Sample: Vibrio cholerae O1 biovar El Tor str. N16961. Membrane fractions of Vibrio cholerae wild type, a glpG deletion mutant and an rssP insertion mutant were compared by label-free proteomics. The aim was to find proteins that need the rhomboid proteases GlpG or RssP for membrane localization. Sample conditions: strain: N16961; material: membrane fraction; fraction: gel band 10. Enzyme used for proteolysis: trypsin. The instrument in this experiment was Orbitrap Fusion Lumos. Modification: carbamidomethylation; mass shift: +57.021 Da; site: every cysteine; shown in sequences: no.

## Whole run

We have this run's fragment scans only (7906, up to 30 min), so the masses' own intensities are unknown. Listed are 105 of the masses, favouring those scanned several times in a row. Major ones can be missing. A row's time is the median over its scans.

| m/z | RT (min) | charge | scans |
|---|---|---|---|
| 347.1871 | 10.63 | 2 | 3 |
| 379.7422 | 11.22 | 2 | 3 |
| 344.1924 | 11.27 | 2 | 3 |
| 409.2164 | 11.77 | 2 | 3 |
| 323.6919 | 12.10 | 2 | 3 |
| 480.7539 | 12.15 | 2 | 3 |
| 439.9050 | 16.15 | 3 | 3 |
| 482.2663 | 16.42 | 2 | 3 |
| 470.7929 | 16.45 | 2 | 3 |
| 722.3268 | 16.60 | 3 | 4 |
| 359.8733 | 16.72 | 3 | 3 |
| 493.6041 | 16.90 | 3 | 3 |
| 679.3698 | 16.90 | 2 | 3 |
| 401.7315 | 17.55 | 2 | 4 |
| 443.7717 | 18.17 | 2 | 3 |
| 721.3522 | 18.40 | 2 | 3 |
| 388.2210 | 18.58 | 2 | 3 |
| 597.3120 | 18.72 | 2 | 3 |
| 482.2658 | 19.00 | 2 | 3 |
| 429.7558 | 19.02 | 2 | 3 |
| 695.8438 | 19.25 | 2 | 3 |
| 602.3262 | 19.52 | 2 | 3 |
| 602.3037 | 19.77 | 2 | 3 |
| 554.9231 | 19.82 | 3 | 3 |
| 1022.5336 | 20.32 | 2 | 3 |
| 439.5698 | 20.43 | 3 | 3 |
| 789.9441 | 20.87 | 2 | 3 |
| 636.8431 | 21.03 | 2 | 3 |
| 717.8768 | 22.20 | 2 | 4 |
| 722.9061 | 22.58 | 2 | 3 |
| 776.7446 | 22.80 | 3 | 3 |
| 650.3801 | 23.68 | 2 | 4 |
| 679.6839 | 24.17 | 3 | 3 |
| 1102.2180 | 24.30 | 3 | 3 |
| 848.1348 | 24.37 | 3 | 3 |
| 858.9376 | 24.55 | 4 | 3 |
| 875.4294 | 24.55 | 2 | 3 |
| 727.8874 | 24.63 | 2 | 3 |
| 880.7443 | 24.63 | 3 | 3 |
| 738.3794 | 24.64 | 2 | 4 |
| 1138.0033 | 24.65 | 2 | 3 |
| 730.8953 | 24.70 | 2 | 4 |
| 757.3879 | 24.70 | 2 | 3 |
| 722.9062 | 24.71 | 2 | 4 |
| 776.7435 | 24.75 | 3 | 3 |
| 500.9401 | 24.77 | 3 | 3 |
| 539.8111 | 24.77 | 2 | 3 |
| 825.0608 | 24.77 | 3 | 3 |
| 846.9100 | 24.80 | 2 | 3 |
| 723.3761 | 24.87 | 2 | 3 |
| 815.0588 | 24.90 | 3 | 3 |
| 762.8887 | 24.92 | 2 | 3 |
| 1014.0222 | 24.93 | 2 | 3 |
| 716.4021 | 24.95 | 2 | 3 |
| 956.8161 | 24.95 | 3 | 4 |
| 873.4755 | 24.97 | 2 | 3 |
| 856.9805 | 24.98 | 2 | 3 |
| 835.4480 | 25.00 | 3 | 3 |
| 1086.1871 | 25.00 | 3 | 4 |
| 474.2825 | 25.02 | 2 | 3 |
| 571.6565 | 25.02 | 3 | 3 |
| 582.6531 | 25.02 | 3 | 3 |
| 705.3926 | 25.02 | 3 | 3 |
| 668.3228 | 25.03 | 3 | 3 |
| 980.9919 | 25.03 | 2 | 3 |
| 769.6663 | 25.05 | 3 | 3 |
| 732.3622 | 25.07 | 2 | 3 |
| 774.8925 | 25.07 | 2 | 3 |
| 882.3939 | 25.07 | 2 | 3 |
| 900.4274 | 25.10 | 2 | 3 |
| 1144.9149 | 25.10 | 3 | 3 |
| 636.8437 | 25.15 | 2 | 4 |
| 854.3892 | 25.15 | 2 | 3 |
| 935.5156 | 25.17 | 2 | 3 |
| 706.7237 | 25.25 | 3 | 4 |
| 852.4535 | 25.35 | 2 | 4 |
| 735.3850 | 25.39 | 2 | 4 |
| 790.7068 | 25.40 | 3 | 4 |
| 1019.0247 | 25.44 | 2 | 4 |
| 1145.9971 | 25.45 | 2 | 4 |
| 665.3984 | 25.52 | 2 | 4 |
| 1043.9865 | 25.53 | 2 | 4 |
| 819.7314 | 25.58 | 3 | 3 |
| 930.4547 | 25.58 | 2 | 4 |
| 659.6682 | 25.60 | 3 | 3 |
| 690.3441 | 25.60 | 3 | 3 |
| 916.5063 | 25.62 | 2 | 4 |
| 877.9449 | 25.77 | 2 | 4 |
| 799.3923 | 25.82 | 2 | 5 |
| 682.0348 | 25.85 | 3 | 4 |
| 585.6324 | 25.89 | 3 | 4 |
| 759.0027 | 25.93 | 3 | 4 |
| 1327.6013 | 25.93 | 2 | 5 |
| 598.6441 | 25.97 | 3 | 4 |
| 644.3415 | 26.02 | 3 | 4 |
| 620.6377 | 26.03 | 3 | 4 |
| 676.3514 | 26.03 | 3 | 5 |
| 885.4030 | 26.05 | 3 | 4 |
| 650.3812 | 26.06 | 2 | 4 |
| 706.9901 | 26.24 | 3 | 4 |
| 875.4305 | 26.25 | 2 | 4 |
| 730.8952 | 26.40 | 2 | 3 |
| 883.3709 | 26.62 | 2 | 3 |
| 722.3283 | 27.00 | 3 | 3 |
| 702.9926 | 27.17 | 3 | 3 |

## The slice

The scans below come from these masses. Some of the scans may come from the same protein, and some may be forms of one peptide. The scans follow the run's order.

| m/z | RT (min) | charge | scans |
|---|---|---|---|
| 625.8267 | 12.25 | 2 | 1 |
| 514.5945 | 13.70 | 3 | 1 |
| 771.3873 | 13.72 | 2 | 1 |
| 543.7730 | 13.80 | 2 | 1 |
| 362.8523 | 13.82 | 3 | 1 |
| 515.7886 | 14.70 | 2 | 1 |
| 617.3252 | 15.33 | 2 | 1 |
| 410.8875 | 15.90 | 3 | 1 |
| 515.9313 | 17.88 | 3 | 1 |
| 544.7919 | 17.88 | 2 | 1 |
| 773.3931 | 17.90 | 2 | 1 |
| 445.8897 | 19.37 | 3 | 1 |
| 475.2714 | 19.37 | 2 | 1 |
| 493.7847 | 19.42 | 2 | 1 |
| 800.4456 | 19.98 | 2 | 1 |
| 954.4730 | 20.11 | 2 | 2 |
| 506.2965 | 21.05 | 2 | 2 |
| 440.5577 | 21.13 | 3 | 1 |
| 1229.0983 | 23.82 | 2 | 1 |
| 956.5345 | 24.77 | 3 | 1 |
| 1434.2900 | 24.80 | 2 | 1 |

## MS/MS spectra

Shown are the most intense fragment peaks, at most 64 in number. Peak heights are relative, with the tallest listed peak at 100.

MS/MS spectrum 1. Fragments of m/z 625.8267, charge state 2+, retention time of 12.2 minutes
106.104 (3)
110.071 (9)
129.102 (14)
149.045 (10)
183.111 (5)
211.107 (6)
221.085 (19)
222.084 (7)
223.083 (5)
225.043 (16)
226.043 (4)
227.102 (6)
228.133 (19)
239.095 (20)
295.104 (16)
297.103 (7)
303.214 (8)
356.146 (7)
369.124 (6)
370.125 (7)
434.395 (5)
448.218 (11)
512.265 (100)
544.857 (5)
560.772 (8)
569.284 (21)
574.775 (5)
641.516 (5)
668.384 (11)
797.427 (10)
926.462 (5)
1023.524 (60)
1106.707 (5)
Identified fragments: {"imm. H": 110.071, "y1-H2O": 129.102, "b2-NH3": 211.107, "int. PE": 227.102, "b2": 228.133, "y2": 303.214, "int. PEE": 356.146, "y8^2": 512.265, "y9-NH3^2": 560.772, "y9^2": 569.284, "y5": 668.384, "y6": 797.427, "y7": 926.462, "y8": 1023.524}
Candidate peptides:
- INPEEHIDRK - very high, 99%
Source protein: 3-oxoacyl-[acyl-carrier-protein] synthase 1 (BC353_00400, A0A395U4P9)

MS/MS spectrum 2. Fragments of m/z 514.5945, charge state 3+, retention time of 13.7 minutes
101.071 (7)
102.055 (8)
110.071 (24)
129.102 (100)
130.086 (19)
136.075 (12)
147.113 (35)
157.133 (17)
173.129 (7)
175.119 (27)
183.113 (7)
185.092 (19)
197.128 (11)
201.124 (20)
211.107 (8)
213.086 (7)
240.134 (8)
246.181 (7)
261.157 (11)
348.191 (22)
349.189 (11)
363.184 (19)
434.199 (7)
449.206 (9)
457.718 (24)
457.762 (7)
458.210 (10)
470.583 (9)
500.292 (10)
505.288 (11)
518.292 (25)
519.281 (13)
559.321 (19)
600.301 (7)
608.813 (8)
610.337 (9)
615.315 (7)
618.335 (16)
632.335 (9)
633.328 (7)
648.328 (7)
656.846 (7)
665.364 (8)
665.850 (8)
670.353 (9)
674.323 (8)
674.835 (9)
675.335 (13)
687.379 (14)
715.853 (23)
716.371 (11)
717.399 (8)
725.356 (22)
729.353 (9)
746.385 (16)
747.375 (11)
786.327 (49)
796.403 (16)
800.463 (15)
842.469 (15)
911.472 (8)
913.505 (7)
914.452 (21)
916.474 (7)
Identified fragments: {"imm. E": 102.055, "y1-H2O": 129.102, "y1-NH3": 130.086, "y1": 147.113, "a2": 185.092, "b2": 213.086, "y2": 261.157, "y3": 348.191, "b6^2": 363.184, "y5-H2O": 500.292, "y5": 518.292, "y11-NH3^2": 600.301, "y11^2": 608.813, "int. PIRNE": 610.337, "y6-NH3": 615.315, "y6": 632.335, "y12-NH3^2": 656.846, "b6": 725.356, "y7-NH3": 729.353, "y7": 746.385, "b7": 796.403}
Candidate peptides:
- DPIRNEANNGLSNK - very high, 99%
Source protein: Peptidyl-prolyl cis-trans isomerase (VC_1849, Q9KQZ8)

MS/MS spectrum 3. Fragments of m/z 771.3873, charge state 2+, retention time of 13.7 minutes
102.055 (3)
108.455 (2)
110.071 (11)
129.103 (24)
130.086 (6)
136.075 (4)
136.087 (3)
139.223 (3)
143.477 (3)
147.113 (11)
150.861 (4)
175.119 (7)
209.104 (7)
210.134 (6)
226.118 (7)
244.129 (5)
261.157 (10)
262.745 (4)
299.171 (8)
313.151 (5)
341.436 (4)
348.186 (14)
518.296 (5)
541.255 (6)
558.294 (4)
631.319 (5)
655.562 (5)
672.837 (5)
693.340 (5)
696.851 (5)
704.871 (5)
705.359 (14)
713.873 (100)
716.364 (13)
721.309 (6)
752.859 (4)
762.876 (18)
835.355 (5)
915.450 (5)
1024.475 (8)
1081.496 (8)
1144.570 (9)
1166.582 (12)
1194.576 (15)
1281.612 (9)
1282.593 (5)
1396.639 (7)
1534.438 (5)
The same neutral mass as scan 2, in a different charge state and at about the same time. The peaks in common include that scan's y1, y2, y3 and y5.
Identified fragments: {"imm. E": 102.055, "y1-H2O": 129.103, "y1-NH3": 130.086, "y1": 147.113, "y2-NH3": 244.129, "y2": 261.157, "y3": 348.186, "y5": 518.296, "b10^2": 541.255, "y13-H2O^2": 704.871, "y13-NH3^2": 705.359, "y13^2": 713.873, "precursor-NH3^2": 762.876, "b9": 1024.475, "b10": 1081.496, "a11": 1166.582, "b11": 1194.576, "b12": 1281.612}
Candidate peptides:
- DPIRNEANNGLSNK - high, 90%
Source protein: Peptidyl-prolyl cis-trans isomerase (VC_1849, Q9KQZ8)

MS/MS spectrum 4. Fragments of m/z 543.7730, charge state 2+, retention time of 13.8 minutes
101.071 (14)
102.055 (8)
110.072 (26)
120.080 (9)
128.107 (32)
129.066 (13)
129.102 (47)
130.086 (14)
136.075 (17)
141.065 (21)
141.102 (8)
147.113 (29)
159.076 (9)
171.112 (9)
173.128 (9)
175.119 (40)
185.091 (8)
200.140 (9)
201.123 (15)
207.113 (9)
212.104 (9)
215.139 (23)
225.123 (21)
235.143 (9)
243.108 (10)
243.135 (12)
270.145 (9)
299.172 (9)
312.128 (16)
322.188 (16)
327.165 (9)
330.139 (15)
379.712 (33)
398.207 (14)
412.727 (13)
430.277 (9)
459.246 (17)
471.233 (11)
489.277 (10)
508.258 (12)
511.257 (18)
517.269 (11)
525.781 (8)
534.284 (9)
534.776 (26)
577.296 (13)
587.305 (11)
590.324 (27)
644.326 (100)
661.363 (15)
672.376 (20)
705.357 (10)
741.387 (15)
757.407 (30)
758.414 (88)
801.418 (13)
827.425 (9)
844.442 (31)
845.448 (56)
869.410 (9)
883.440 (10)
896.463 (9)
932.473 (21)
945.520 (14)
Identified fragments: {"a2": 101.071, "imm. H": 110.072, "imm. F": 120.080, "b2": 129.066, "y1": 175.119, "b3": 243.108, "int. IGQ": 299.172, "b4-H2O": 312.128, "y2": 322.188, "b4": 330.139, "y3": 459.246, "y8-NH3^2": 471.233, "y9^2": 508.258, "precursor-H2O^2": 534.776, "y4": 587.305, "y5": 644.326, "y6": 757.407, "y7": 844.442}
Candidate peptides:
- AGNSIGQHFR - very high, 99%
Source protein: Chorismate synthase (aroC, Q9KQ85)

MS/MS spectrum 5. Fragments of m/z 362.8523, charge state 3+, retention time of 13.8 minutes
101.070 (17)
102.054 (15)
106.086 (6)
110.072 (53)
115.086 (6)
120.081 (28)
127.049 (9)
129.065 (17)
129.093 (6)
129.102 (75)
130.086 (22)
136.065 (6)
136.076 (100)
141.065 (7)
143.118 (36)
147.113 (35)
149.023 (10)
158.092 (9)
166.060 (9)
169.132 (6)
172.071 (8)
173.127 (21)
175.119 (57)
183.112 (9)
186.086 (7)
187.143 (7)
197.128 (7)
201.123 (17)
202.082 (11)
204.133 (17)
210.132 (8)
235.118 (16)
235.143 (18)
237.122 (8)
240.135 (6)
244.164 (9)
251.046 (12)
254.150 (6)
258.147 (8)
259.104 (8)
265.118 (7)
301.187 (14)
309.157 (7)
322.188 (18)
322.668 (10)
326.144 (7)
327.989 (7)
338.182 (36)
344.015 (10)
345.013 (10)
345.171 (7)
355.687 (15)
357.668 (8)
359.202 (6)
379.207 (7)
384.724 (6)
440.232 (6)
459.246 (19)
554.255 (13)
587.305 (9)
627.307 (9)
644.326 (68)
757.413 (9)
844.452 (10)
The same neutral mass as scan 4, in a different charge state and at about the same time. Shared peaks include scan 4's b2, y1, y2, y3, y4, y5, y6 and y7.
Identified fragments: {"a2": 101.070, "imm. H": 110.072, "imm. F": 120.081, "b2": 129.065, "y1-NH3": 158.092, "y1": 175.119, "int. SIG-H2O": 240.135, "int. SIG": 258.147, "int. GNS": 259.104, "y2": 322.188, "y5^2": 322.668, "y6^2": 379.207, "y3": 459.246, "y4": 587.305, "y5-NH3": 627.307, "y5": 644.326, "y6": 757.413, "y7": 844.452}
Candidate peptides:
- AGNSIGQHFR - very high, 99%
Source protein: Chorismate synthase (aroC, Q9KQ85)

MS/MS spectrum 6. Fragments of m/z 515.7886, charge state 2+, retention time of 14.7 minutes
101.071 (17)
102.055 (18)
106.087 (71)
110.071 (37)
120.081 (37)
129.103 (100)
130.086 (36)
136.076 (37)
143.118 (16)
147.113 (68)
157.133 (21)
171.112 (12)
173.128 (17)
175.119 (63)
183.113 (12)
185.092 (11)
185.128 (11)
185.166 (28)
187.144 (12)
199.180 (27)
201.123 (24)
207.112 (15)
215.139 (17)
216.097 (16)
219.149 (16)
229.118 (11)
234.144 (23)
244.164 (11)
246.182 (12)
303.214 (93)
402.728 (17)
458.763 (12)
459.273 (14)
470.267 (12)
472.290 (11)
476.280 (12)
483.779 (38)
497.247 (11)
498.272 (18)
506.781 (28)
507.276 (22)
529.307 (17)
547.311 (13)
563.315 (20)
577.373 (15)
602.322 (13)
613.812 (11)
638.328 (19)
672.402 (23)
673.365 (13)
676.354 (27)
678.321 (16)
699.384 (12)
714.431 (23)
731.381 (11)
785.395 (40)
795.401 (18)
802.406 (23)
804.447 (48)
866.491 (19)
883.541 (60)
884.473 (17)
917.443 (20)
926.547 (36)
Identified fragments: {"imm. H": 110.071, "imm. F": 120.081, "y1-H2O": 129.103, "y1-NH3": 130.086, "y1": 147.113, "b3": 216.097, "y2": 246.182, "y8^2": 458.763, "precursor-H2O^2": 506.781, "precursor-NH3^2": 507.276, "y5": 577.373, "b7": 638.328, "y6": 714.431, "b8": 785.395, "b9": 884.473}
Candidate peptides:
- GGTTHIAFVK - very high, 99%
Source protein: Probable lactoylglutathione lyase (gloA, Q9KT93)

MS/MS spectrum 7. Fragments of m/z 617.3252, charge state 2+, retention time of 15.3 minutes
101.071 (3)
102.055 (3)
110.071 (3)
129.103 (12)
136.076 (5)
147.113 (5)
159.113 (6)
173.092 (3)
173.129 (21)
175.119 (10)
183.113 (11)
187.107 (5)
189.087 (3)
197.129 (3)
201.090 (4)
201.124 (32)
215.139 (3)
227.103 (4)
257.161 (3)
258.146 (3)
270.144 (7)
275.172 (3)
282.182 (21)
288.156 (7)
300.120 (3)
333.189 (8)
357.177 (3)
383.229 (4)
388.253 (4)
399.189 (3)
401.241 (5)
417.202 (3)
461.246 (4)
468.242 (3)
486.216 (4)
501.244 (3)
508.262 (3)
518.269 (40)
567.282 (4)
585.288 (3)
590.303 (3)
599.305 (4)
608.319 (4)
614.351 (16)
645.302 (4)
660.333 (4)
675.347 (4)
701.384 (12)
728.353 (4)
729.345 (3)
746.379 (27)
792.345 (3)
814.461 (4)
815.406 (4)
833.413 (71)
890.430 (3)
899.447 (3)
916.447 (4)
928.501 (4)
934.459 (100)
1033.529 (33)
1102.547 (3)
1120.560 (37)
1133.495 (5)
Identified fragments: {"imm. Q": 101.071, "imm. E": 102.055, "int. SV-CO": 159.113, "a2": 173.129, "y1": 175.119, "b2-H2O": 183.113, "int. SV": 187.107, "int. TS": 189.087, "b2": 201.124, "int. SVT-H2O": 270.144, "b3-H2O": 282.182, "int. SVT": 288.156, "y3": 333.189, "b4-H2O": 383.229, "b4": 401.241, "int. VTSE": 417.202, "y4": 461.246, "y5-NH3": 501.244, "y10-H2O^2": 508.262, "y5": 518.269, "b6-H2O": 599.305, "precursor-H2O^2": 608.319, "y7": 746.379, "y8-H2O": 815.406, "y8": 833.413, "y9-H2O": 916.447, "y9": 934.459, "y10": 1033.529, "y11-H2O": 1102.547, "y11": 1120.560}
Candidate peptides:
- ISVTSEVGQGTR - very high, 99%
Source protein: histidine kinase (VC_A0719, Q9KLM4)

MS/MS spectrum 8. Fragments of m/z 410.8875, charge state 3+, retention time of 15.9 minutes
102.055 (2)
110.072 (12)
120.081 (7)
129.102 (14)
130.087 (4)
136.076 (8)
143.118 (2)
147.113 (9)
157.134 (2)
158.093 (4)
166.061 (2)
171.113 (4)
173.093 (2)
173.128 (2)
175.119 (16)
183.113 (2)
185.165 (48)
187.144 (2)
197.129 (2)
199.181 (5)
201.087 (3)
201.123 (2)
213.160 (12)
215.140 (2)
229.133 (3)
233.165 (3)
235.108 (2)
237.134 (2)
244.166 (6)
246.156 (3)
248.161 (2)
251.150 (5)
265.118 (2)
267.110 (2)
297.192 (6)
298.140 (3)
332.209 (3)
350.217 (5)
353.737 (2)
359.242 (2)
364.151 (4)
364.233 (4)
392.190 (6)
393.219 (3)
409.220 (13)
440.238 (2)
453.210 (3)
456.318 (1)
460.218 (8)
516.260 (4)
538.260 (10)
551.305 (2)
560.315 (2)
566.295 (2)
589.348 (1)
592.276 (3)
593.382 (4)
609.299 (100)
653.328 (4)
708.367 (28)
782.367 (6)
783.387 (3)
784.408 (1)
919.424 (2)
Identified fragments: {"imm. E": 102.055, "imm. H": 110.072, "imm. Y": 136.076, "y1-NH3": 158.093, "y1": 175.119, "a2": 185.165, "b2": 213.160, "int. LVH": 350.217, "y3": 453.210, "y7^2": 460.218, "b5-H2O": 560.315, "y4": 566.295, "y5": 653.328, "y6": 782.367, "y7": 919.424}
Candidate peptides:
- VLVHESIYDR - very high, 99%
Source protein: Aldehyde dehydrogenase (VC_1819, Q9KR28)

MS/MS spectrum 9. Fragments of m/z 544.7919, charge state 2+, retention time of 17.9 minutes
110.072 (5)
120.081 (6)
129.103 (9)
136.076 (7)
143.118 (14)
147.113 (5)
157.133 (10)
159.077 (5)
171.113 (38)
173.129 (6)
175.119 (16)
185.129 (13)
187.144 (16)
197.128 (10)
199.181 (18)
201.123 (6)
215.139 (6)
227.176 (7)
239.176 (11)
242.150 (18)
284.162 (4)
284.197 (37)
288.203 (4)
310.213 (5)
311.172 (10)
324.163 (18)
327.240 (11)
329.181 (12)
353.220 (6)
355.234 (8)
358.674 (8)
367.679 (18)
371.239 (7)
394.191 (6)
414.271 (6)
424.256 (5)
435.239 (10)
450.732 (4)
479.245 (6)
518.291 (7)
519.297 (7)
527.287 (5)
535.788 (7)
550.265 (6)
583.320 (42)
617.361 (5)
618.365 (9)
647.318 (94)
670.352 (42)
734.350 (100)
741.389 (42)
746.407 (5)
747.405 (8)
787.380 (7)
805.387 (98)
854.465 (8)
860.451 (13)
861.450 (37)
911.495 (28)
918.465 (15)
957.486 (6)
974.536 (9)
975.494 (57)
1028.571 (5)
Identified fragments: {"a2": 143.118, "int. LA-CO": 157.133, "int. AS": 159.077, "b2": 171.113, "y1": 175.119, "int. LA": 185.129, "int. GLA": 242.150, "b3": 284.197, "y2": 288.203, "y5^2": 324.163, "a4": 327.240, "int. GLAS": 329.181, "b4": 355.234, "y6-H2O^2": 358.674, "y6^2": 367.679, "y3-CH4SO": 371.239, "y7-H2O^2": 394.191, "b5-H2O": 424.256, "y3": 435.239, "y8-H2O^2": 450.732, "y9-H2O^2": 479.245, "precursor-H2O^2": 535.788, "y4": 550.265, "y5-CH4SO": 583.320, "y5": 647.318, "y6-CH4SO": 670.352, "y6": 734.350, "y7-CH4SO": 741.389, "y7-H2O": 787.380, "y7": 805.387, "y9-CH4SO": 911.495, "y8": 918.465, "y9-H2O": 957.486, "y9": 975.494}
Candidate peptides:
- IGLASPDM(+15.99)IR - very high, 99%
Source protein: DNA-directed RNA polymerase subunit beta' (rpoC, Q9KV29)
Probable second peptide in the scan: ILNEVTIER/2 at m/z 543.81, with b2 227.176, y4 518.291, y5 617.361, y6 746.407, y7 860.451

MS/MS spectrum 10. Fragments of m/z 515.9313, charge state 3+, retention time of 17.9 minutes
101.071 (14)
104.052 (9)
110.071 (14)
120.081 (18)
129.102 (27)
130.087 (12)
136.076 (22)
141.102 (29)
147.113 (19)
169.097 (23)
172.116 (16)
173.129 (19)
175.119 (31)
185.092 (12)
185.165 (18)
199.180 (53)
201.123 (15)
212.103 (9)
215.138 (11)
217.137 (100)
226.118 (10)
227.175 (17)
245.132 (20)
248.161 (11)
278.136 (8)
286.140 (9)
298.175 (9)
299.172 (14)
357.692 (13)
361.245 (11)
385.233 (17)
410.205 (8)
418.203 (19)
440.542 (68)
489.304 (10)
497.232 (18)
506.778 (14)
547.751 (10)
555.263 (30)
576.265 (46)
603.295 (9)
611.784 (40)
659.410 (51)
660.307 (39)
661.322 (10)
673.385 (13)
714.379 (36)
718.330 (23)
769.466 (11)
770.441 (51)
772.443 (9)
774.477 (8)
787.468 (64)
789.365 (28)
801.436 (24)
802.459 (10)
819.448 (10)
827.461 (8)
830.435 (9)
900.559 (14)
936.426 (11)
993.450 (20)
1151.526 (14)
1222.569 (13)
Identified fragments: {"imm. Q": 101.071, "imm. H": 110.071, "imm. F": 120.081, "imm. Y": 136.076, "y1": 175.119, "a2": 199.180, "int. PAG": 226.118, "b2": 227.175, "y4^2": 278.136, "y3": 418.203, "y12^3": 440.542, "y8^2": 497.232, "y9^2": 547.751, "y4": 555.263, "y10^2": 576.265, "y11^2": 611.784, "y12^2": 660.307, "y5": 718.330, "y6": 789.365, "y7": 936.426, "y8": 993.450, "y10": 1151.526, "y11": 1222.569}
Candidate peptides:
- LIPAGTGFAYHQDR - very high, 99%
Source protein: DNA-directed RNA polymerase subunit beta' (rpoC, Q9KV29)
Probable second peptide in the scan: MIQGIQITK/2 at m/z 516.30, with y1 147.113, b2 245.132, y2 248.161, y3 361.245, y4 489.304, y6 659.410, y7 787.468

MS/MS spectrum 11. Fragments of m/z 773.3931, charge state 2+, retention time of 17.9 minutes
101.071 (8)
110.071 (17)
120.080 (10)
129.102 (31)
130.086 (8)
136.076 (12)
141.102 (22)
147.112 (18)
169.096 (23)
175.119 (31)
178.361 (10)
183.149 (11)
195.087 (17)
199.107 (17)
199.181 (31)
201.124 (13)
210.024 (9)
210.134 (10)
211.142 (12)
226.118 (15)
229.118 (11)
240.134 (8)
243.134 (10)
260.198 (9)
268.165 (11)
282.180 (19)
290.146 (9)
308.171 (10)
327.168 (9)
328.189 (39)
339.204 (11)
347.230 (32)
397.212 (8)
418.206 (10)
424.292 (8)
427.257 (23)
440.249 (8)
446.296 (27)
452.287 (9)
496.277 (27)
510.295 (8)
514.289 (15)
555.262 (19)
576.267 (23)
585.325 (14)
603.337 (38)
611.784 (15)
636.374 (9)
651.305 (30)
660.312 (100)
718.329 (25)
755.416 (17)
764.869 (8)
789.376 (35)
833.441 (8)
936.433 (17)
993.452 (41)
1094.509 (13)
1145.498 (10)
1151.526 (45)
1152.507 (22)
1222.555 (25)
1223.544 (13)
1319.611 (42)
The same neutral mass as scan 10, in a different charge state and at about the same time. Recurring here: that scan's y6, y7, y8, y10, y10^2, y11, y11^2 and y12^2.
Identified fragments: {"imm. Q": 101.071, "imm. H": 110.071, "imm. F": 120.080, "imm. Y": 136.076, "int. PA-CO": 141.102, "int. PA": 169.096, "y1": 175.119, "int. IP-CO": 183.149, "a2": 199.181, "int. IP": 211.142, "int. PAG": 226.118, "int. IPA": 282.180, "y2": 290.146, "int. PAGT": 327.168, "int. IPAG": 339.204, "y3": 418.206, "a5": 424.292, "b5": 452.287, "y4": 555.262, "y10^2": 576.267, "y11^2": 611.784, "y12-H2O^2": 651.305, "y12^2": 660.312, "y5": 718.329, "y6": 789.376, "y7": 936.433, "y8": 993.452, "y9": 1094.509, "y10": 1151.526, "y11": 1222.555, "y12": 1319.611}
Candidate peptides:
- LIPAGTGFAYHQDR - very high, 99%
Source protein: DNA-directed RNA polymerase subunit beta' (rpoC, Q9KV29)

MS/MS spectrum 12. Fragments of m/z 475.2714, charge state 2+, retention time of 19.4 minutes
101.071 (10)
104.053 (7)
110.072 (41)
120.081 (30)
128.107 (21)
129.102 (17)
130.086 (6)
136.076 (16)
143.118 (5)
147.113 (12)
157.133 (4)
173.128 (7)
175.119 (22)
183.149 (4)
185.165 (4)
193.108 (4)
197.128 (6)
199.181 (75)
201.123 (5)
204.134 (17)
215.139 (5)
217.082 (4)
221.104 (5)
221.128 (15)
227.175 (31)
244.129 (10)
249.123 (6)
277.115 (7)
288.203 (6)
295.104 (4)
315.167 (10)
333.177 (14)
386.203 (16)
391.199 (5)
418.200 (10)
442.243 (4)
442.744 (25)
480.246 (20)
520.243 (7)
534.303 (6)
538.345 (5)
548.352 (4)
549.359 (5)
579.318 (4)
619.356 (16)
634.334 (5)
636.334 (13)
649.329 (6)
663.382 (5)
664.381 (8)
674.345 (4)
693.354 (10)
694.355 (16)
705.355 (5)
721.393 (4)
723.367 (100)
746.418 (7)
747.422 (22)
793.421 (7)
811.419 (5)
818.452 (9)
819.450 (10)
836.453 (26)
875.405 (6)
Identified fragments: {"imm. F": 120.081, "y1-H2O": 129.102, "y1-NH3": 130.086, "y1": 147.113, "int. LS-CO": 173.128, "a2": 199.181, "int. LS": 201.123, "y2": 204.134, "b2": 227.175, "int. SGV": 244.129, "y3-H2O": 315.167, "y3": 333.177, "int. SGVF": 391.199, "y4": 480.246, "y5": 579.318, "y6": 636.334, "y7-H2O": 705.355, "y7": 723.367, "y8": 836.453}
Candidate peptides:
- ILSGVFEGK - very high, 99%
Source protein: Chorismate synthase (aroC, Q9KQ85)

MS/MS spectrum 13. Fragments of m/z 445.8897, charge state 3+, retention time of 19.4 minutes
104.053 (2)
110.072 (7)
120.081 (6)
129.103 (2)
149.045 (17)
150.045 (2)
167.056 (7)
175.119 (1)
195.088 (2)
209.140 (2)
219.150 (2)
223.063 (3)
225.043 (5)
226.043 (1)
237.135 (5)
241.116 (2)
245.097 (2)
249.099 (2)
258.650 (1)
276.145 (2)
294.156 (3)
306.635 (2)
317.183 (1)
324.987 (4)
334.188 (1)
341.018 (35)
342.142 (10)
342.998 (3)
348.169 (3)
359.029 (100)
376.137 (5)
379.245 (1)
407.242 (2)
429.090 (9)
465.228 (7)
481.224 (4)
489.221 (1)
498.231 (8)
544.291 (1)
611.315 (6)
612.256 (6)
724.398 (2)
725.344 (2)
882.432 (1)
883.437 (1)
Identified fragments: {"imm. M": 104.053, "imm. H": 110.072, "a2": 209.140, "b2": 237.135, "b4^2": 241.116, "int. GVH": 294.156, "b5^2": 306.635, "b3": 334.188, "y3": 342.142, "int. PM(+15.99)M": 376.137, "int. IGVH": 407.242, "b4": 481.224, "int. PM(+15.99)ML": 489.221, "y5": 498.231, "y6": 611.315, "b5": 612.256, "y7": 724.398, "b6": 725.344}
Candidate peptides:
- HVPM(+15.99)MLIGVHGE - moderate, 75%
- HVPMM(+15.99)LIGVHGE - very low, 25%
Positional isomers that this scan does not fully resolve.
Source protein: Lipoprotein-related protein (VC_1064, Q9KT41)

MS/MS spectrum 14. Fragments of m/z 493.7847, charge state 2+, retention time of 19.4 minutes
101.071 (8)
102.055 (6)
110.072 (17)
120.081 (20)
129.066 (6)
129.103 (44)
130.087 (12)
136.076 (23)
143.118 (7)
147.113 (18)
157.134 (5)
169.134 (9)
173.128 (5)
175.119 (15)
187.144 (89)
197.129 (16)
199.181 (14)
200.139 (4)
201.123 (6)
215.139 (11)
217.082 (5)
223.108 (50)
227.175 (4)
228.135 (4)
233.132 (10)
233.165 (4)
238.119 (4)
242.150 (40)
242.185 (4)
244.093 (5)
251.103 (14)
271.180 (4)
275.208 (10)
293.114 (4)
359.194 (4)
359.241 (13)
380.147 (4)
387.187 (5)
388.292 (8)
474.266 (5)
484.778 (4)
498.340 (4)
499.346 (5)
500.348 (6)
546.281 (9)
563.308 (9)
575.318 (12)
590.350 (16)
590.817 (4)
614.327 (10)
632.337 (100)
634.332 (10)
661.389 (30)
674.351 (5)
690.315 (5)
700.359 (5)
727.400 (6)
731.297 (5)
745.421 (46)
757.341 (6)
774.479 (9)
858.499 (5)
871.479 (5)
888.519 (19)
Identified fragments: {"a2": 101.071, "b2": 129.066, "y1": 175.119, "b3": 242.150, "y2-NH3": 271.180, "y3": 359.241, "int. LGTD": 387.187, "y4": 474.266, "precursor-H2O^2": 484.778, "y5": 575.318, "y6-H2O": 614.327, "y6": 632.337, "y7": 745.421, "y8": 858.499}
Candidate peptides:
- GALLGTDALR - very high, 99%
Source protein: Multidrug resistance protein MdtA-like barrel-sandwich hybrid domain-containing protein (VC_A0047, Q9KNB8)
Probable second peptide in the scan: TISYENLASDIKK/3 at m/z 494.60, with y1 147.113, b2 215.139, y2 275.208, y3 388.292, y5 590.350, y6 661.389, y8 888.519

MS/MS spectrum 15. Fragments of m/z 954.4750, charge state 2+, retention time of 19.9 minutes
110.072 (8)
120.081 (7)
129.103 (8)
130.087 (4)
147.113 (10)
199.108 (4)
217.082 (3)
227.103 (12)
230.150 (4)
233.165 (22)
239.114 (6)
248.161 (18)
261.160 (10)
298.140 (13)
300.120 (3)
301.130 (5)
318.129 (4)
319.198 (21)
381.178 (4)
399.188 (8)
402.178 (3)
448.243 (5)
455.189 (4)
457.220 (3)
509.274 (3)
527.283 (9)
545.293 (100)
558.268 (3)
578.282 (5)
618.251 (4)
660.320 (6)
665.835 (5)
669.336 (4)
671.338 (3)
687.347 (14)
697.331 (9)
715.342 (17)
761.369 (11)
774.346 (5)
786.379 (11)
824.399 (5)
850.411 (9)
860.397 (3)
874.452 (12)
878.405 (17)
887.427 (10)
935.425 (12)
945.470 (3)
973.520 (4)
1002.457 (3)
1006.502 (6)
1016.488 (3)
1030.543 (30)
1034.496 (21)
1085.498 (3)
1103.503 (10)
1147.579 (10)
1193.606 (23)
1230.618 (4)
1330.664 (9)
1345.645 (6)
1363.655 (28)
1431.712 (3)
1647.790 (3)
Identified fragments: {"imm. H": 110.072, "imm. F": 120.081, "y1-H2O": 129.103, "y1-NH3": 130.087, "y1": 147.113, "int. PE-CO": 199.108, "int. TD": 217.082, "int. PE": 227.103, "y2-H2O": 230.150, "a2": 233.165, "int. TH": 239.114, "y2": 248.161, "b2": 261.160, "int. PEA": 298.140, "int. TDT-H2O": 300.120, "int. HY": 301.130, "int. TDT": 318.129, "y3": 319.198, "int. PEAT": 399.188, "int. THY": 402.178, "y4": 448.243, "int. TDTH": 455.189, "int. HYGV": 457.220, "y5-H2O": 527.283, "y5": 545.293, "b5": 578.282, "y6": 660.320, "y12^2": 665.835, "a6": 687.347, "b6-H2O": 697.331, "b6": 715.342, "y7": 761.369, "b14-H2O^2": 786.379, "y15^2": 824.399, "a7": 850.411, "b7-H2O": 860.397, "y8": 874.452, "b7": 878.405, "b8": 935.425, "precursor-H2O^2": 945.470, "y9": 973.520, "a9": 1006.502, "b9-H2O": 1016.488, "y10": 1030.543, "b9": 1034.496, "b10": 1147.579, "y11": 1193.606, "b11-H2O": 1230.618, "y12": 1330.664, "b12-H2O": 1345.645, "b12": 1363.655, "y13": 1431.712, "y15": 1647.790}
Candidate peptides:
- FITDTHYGVITDPEATK - very high, 99%
Source protein: Lipoprotein-related protein (VC_1064, Q9KT41)

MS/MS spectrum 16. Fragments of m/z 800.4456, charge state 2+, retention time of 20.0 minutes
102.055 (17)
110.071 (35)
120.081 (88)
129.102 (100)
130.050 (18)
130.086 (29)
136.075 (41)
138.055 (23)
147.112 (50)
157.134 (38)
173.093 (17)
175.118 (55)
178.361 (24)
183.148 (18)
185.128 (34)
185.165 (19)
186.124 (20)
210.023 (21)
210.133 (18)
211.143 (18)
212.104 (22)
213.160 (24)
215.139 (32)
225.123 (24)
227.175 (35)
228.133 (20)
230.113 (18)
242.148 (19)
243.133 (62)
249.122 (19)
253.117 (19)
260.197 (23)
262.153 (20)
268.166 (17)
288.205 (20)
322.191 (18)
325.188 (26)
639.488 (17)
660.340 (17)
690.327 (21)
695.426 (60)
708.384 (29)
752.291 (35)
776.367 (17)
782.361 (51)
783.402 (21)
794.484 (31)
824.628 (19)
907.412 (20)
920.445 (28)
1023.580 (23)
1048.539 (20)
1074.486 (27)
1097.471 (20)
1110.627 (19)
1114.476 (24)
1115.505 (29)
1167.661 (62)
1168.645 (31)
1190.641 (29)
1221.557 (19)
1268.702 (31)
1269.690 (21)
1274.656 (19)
Identified fragments: {"imm. H": 110.071, "imm. F": 120.081, "y1-H2O": 129.102, "y1-NH3": 130.086, "y1": 147.112, "a2": 157.134, "b2": 185.128, "y2": 260.197, "b7-H2O": 660.340, "y6": 695.426, "y13^2": 708.384, "y7": 794.484, "y9": 1023.580, "y10": 1110.627, "y11": 1167.661, "y12": 1268.702}
Candidate peptides:
- LAFTGSTQVGQHILK - very high, 99%
Source protein: Aldehyde dehydrogenase (VC_1819, Q9KR28)

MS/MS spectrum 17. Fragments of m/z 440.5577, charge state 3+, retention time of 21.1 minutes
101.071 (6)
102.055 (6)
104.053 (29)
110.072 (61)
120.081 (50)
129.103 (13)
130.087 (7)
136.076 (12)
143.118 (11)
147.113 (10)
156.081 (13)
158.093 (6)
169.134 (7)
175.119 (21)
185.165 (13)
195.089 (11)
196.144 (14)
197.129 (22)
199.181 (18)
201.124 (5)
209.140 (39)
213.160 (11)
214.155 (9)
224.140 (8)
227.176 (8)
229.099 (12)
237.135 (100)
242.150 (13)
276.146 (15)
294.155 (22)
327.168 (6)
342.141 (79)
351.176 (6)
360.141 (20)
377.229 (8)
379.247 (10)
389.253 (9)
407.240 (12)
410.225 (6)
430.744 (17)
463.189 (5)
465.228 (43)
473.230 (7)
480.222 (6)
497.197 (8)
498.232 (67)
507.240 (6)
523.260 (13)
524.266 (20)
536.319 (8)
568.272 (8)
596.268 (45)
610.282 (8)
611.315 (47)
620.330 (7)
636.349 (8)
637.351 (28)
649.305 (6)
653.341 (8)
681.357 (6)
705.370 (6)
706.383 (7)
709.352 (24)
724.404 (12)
Identified fragments: {"imm. E": 102.055, "imm. M": 104.053, "imm. H": 110.072, "int. VP-CO": 169.134, "int. HG": 195.089, "int. VP": 197.129, "int. LI-CO": 199.181, "a2": 209.140, "int. LI": 227.176, "int. PM": 229.099, "b2": 237.135, "int. GVH": 294.155, "y3": 342.141, "int. GVHG": 351.176, "int. PMM": 360.141, "int. IGVH": 407.240, "b4": 465.228, "y5-H2O": 480.222, "y5": 498.232, "a5": 568.272, "b5": 596.268, "y6": 611.315, "a6": 681.357, "y7-H2O": 706.383, "b6": 709.352, "y7": 724.404}
Candidate peptides:
- HVPMMLIGVHGE - very high, 99%
Source protein: Lipoprotein-related protein (VC_1064, Q9KT41)

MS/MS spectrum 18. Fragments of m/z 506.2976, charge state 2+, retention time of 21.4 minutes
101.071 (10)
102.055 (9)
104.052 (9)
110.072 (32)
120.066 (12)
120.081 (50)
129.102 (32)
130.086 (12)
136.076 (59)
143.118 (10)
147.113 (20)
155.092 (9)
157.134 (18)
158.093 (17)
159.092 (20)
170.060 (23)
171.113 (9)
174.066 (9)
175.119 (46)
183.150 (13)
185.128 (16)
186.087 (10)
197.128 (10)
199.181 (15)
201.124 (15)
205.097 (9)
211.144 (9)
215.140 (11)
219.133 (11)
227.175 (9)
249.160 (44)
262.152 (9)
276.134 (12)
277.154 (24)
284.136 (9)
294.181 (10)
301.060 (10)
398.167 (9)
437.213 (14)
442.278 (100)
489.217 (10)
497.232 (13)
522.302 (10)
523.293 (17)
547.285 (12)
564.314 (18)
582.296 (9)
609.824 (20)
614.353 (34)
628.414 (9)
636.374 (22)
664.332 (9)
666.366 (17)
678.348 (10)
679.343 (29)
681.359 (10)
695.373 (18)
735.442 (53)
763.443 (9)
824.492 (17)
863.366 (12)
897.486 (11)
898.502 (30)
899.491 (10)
Identified fragments: {"imm. Q": 101.071, "imm. F": 120.081, "y1-H2O": 129.102, "y1-NH3": 130.086, "imm. Y": 136.076, "y1": 147.113, "a2": 249.160, "y4^2": 262.152, "b2": 277.154, "y2": 294.181, "y4": 523.293, "y5": 636.374, "y6": 735.442, "y7": 898.502}
Candidate peptides:
- IYVLTQFK - very high, 99%
Source protein: Glucose-1-phosphate adenylyltransferase 1 (glgC1, Q9KRB5)

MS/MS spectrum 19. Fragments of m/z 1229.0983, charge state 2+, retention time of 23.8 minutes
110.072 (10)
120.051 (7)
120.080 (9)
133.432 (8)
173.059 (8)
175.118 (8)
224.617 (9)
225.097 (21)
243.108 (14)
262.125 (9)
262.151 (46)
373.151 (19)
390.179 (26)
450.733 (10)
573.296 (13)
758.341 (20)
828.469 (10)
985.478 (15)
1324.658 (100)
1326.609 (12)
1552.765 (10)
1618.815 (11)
Identified fragments: {"imm. F": 120.080, "y1": 175.118, "b2-H2O": 225.097, "b2": 243.108, "y2": 262.151, "b3-NH3": 373.151, "b3": 390.179, "b7-NH3": 758.341, "y8": 985.478, "y11": 1324.658}
Candidate peptides:
- QNFITNGMQVPLEFNLAYDSR - high, 90%
Source protein: Lipoprotein-related protein (VC_1064, Q9KT41)

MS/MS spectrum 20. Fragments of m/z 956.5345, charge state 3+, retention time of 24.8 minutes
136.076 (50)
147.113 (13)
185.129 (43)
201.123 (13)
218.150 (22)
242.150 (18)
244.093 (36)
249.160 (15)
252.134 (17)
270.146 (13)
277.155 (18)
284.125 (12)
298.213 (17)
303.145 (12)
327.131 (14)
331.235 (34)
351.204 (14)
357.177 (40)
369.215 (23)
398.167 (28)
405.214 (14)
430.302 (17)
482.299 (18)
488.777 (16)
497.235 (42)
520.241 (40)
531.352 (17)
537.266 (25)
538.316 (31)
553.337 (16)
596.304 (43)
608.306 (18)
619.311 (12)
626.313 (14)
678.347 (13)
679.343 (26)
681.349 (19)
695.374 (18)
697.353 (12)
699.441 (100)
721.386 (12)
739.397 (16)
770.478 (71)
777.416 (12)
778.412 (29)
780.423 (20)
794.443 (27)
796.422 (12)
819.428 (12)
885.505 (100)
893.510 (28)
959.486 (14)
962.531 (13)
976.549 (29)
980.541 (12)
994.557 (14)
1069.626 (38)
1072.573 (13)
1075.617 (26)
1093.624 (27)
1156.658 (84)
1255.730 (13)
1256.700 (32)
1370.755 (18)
Identified fragments: {"imm. Y": 136.076, "y1": 147.113, "b2": 185.129, "y2-NH3": 201.123, "y2": 218.150, "int. LQ": 242.150, "int. QD": 244.093, "int. YL-CO": 249.160, "int. PAT-H2O": 252.134, "int. PAT": 270.146, "int. YL": 277.155, "int. DAP": 284.125, "b3": 298.213, "int. PDN": 327.131, "y3": 331.235, "int. LQD": 357.177, "int. PATV": 369.215, "int. PDNA": 398.167, "int. YLQ": 405.214, "y4": 430.302, "int. PATVI": 482.299, "int. PDNAV": 497.235, "int. YLQD": 520.241, "y5": 531.352, "int. PATVIA": 553.337, "int. PDNAVV": 596.304, "b7-NH3": 678.347, "b7": 695.374, "y7": 699.441, "y8": 770.478, "b8-NH3": 777.416, "b8": 794.443, "y9": 885.505, "b9": 893.510, "b10-H2O": 976.549, "b10": 994.557, "y11": 1069.626, "b11-H2O": 1075.617, "b11": 1093.624, "y12": 1156.658, "y13": 1255.730, "b12": 1256.700, "y14": 1370.755}
Candidate peptides:
- IALPDNAVVTVYLQDVSLADAPATVIAK - very high, 99%
Source protein: Lipoprotein-related protein (VC_1064, Q9KT41)

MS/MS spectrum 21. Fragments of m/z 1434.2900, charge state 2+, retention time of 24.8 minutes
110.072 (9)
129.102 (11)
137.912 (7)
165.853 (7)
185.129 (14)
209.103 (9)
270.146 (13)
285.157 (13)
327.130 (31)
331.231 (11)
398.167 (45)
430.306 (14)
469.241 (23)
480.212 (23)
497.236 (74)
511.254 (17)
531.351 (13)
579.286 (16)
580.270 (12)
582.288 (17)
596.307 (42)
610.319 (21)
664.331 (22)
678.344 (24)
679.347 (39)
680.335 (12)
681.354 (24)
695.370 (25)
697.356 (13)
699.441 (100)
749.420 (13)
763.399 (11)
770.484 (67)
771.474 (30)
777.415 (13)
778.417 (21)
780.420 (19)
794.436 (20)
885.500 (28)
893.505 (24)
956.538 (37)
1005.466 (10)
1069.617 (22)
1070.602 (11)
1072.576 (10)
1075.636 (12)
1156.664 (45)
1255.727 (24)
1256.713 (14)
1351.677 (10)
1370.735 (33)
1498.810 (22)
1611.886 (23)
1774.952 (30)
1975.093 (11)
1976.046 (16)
The same neutral mass as scan 20, in a different charge state and at about the same time. Shared peaks include that scan's y5, y7, y8, y9, y11, y12, y13 and y14.
Identified fragments: {"y1-H2O": 129.102, "b2": 185.129, "int. PAT": 270.146, "int. NAV": 285.157, "int. PDN": 327.130, "y3": 331.231, "int. PDNA": 398.167, "y4": 430.306, "int. PDNAV": 497.236, "y5": 531.351, "int. PDNAVV": 596.307, "b7-NH3": 678.344, "b7": 695.370, "y7": 699.441, "y8": 770.484, "b8-NH3": 777.415, "b8": 794.436, "y9": 885.500, "b9": 893.505, "y10": 956.538, "y11": 1069.617, "y12": 1156.664, "y13": 1255.727, "b12": 1256.713, "y14": 1370.735, "y15": 1498.810, "y16": 1611.886, "y17": 1774.952, "y19": 1975.093}
Candidate peptides:
- IALPDNAVVTVYLQDVSLADAPATVIAK - very high, 99%
Source protein: Lipoprotein-related protein (VC_1064, Q9KT41)

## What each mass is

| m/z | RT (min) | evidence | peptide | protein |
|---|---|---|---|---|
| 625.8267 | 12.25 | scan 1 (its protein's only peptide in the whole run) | INPEEHIDRK | 3-oxoacyl-[acyl-carrier-protein] synthase 1 (A0A395U4P9) (rests on one peptide) |
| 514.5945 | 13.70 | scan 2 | DPIRNEANNGLSNK | Peptidyl-prolyl cis-trans isomerase (Q9KQZ8) |
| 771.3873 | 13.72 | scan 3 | DPIRNEANNGLSNK | Peptidyl-prolyl cis-trans isomerase (Q9KQZ8) |
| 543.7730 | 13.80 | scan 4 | AGNSIGQHFR | aroC |
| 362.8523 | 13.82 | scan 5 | AGNSIGQHFR | aroC |
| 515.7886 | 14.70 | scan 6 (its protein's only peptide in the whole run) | GGTTHIAFVK | gloA (rests on one peptide) |
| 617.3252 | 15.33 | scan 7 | ISVTSEVGQGTR | histidine kinase (Q9KLM4) |
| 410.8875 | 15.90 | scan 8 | VLVHESIYDR | Aldehyde dehydrogenase (Q9KR28) |
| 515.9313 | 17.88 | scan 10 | LIPAGTGFAYHQDR | rpoC |
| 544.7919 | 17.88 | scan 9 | IGLASPDM(+15.99)IR | rpoC |
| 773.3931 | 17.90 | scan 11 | LIPAGTGFAYHQDR | rpoC |
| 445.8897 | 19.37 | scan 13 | HVPM(+15.99)MLIGVHGE (site uncertain) | Lipoprotein-related protein (Q9KT41) |
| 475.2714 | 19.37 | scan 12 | ILSGVFEGK | aroC |
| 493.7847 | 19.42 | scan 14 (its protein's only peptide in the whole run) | GALLGTDALR | Multidrug resistance protein MdtA-like barrel-sandwich hybrid domain-containing protein (Q9KNB8) (rests on one peptide) |
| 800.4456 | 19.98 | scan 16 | LAFTGSTQVGQHILK | Aldehyde dehydrogenase (Q9KR28) |
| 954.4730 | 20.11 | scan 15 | FITDTHYGVITDPEATK | Lipoprotein-related protein (Q9KT41) |
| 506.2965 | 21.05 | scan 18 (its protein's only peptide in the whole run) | IYVLTQFK | glgC1 (rests on one peptide) |
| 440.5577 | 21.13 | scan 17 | HVPMMLIGVHGE | Lipoprotein-related protein (Q9KT41) |
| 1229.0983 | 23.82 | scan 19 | QNFITNGMQVPLEFNLAYDSR | Lipoprotein-related protein (Q9KT41) |
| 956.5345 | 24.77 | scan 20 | IALPDNAVVTVYLQDVSLADAPATVIAK | Lipoprotein-related protein (Q9KT41) |
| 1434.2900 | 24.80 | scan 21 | IALPDNAVVTVYLQDVSLADAPATVIAK | Lipoprotein-related protein (Q9KT41) |

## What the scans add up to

- Scans 4, 5 and 12: 2 peptides of Chorismate synthase (aroC, Q9KQ85). These scans cover residues 2-11 and 67-75 of its 361 residues.
- Scans 8 and 16: 2 peptides of Aldehyde dehydrogenase (VC_1819, Q9KR28). These scans cover residues 236-250 and 307-316 of its 506 residues.
- Scans 9, 10 and 11: 2 peptides of DNA-directed RNA polymerase subunit beta' (rpoC, Q9KV29). These scans cover residues 22-31 and 1355-1368 of its 1401 residues.
- Scans 13, 15, 17, 19, 20 and 21: 4 peptides of Lipoprotein-related protein (VC_1064, Q9KT41). These scans cover residues 45-93 and 115-143 of its 143 residues.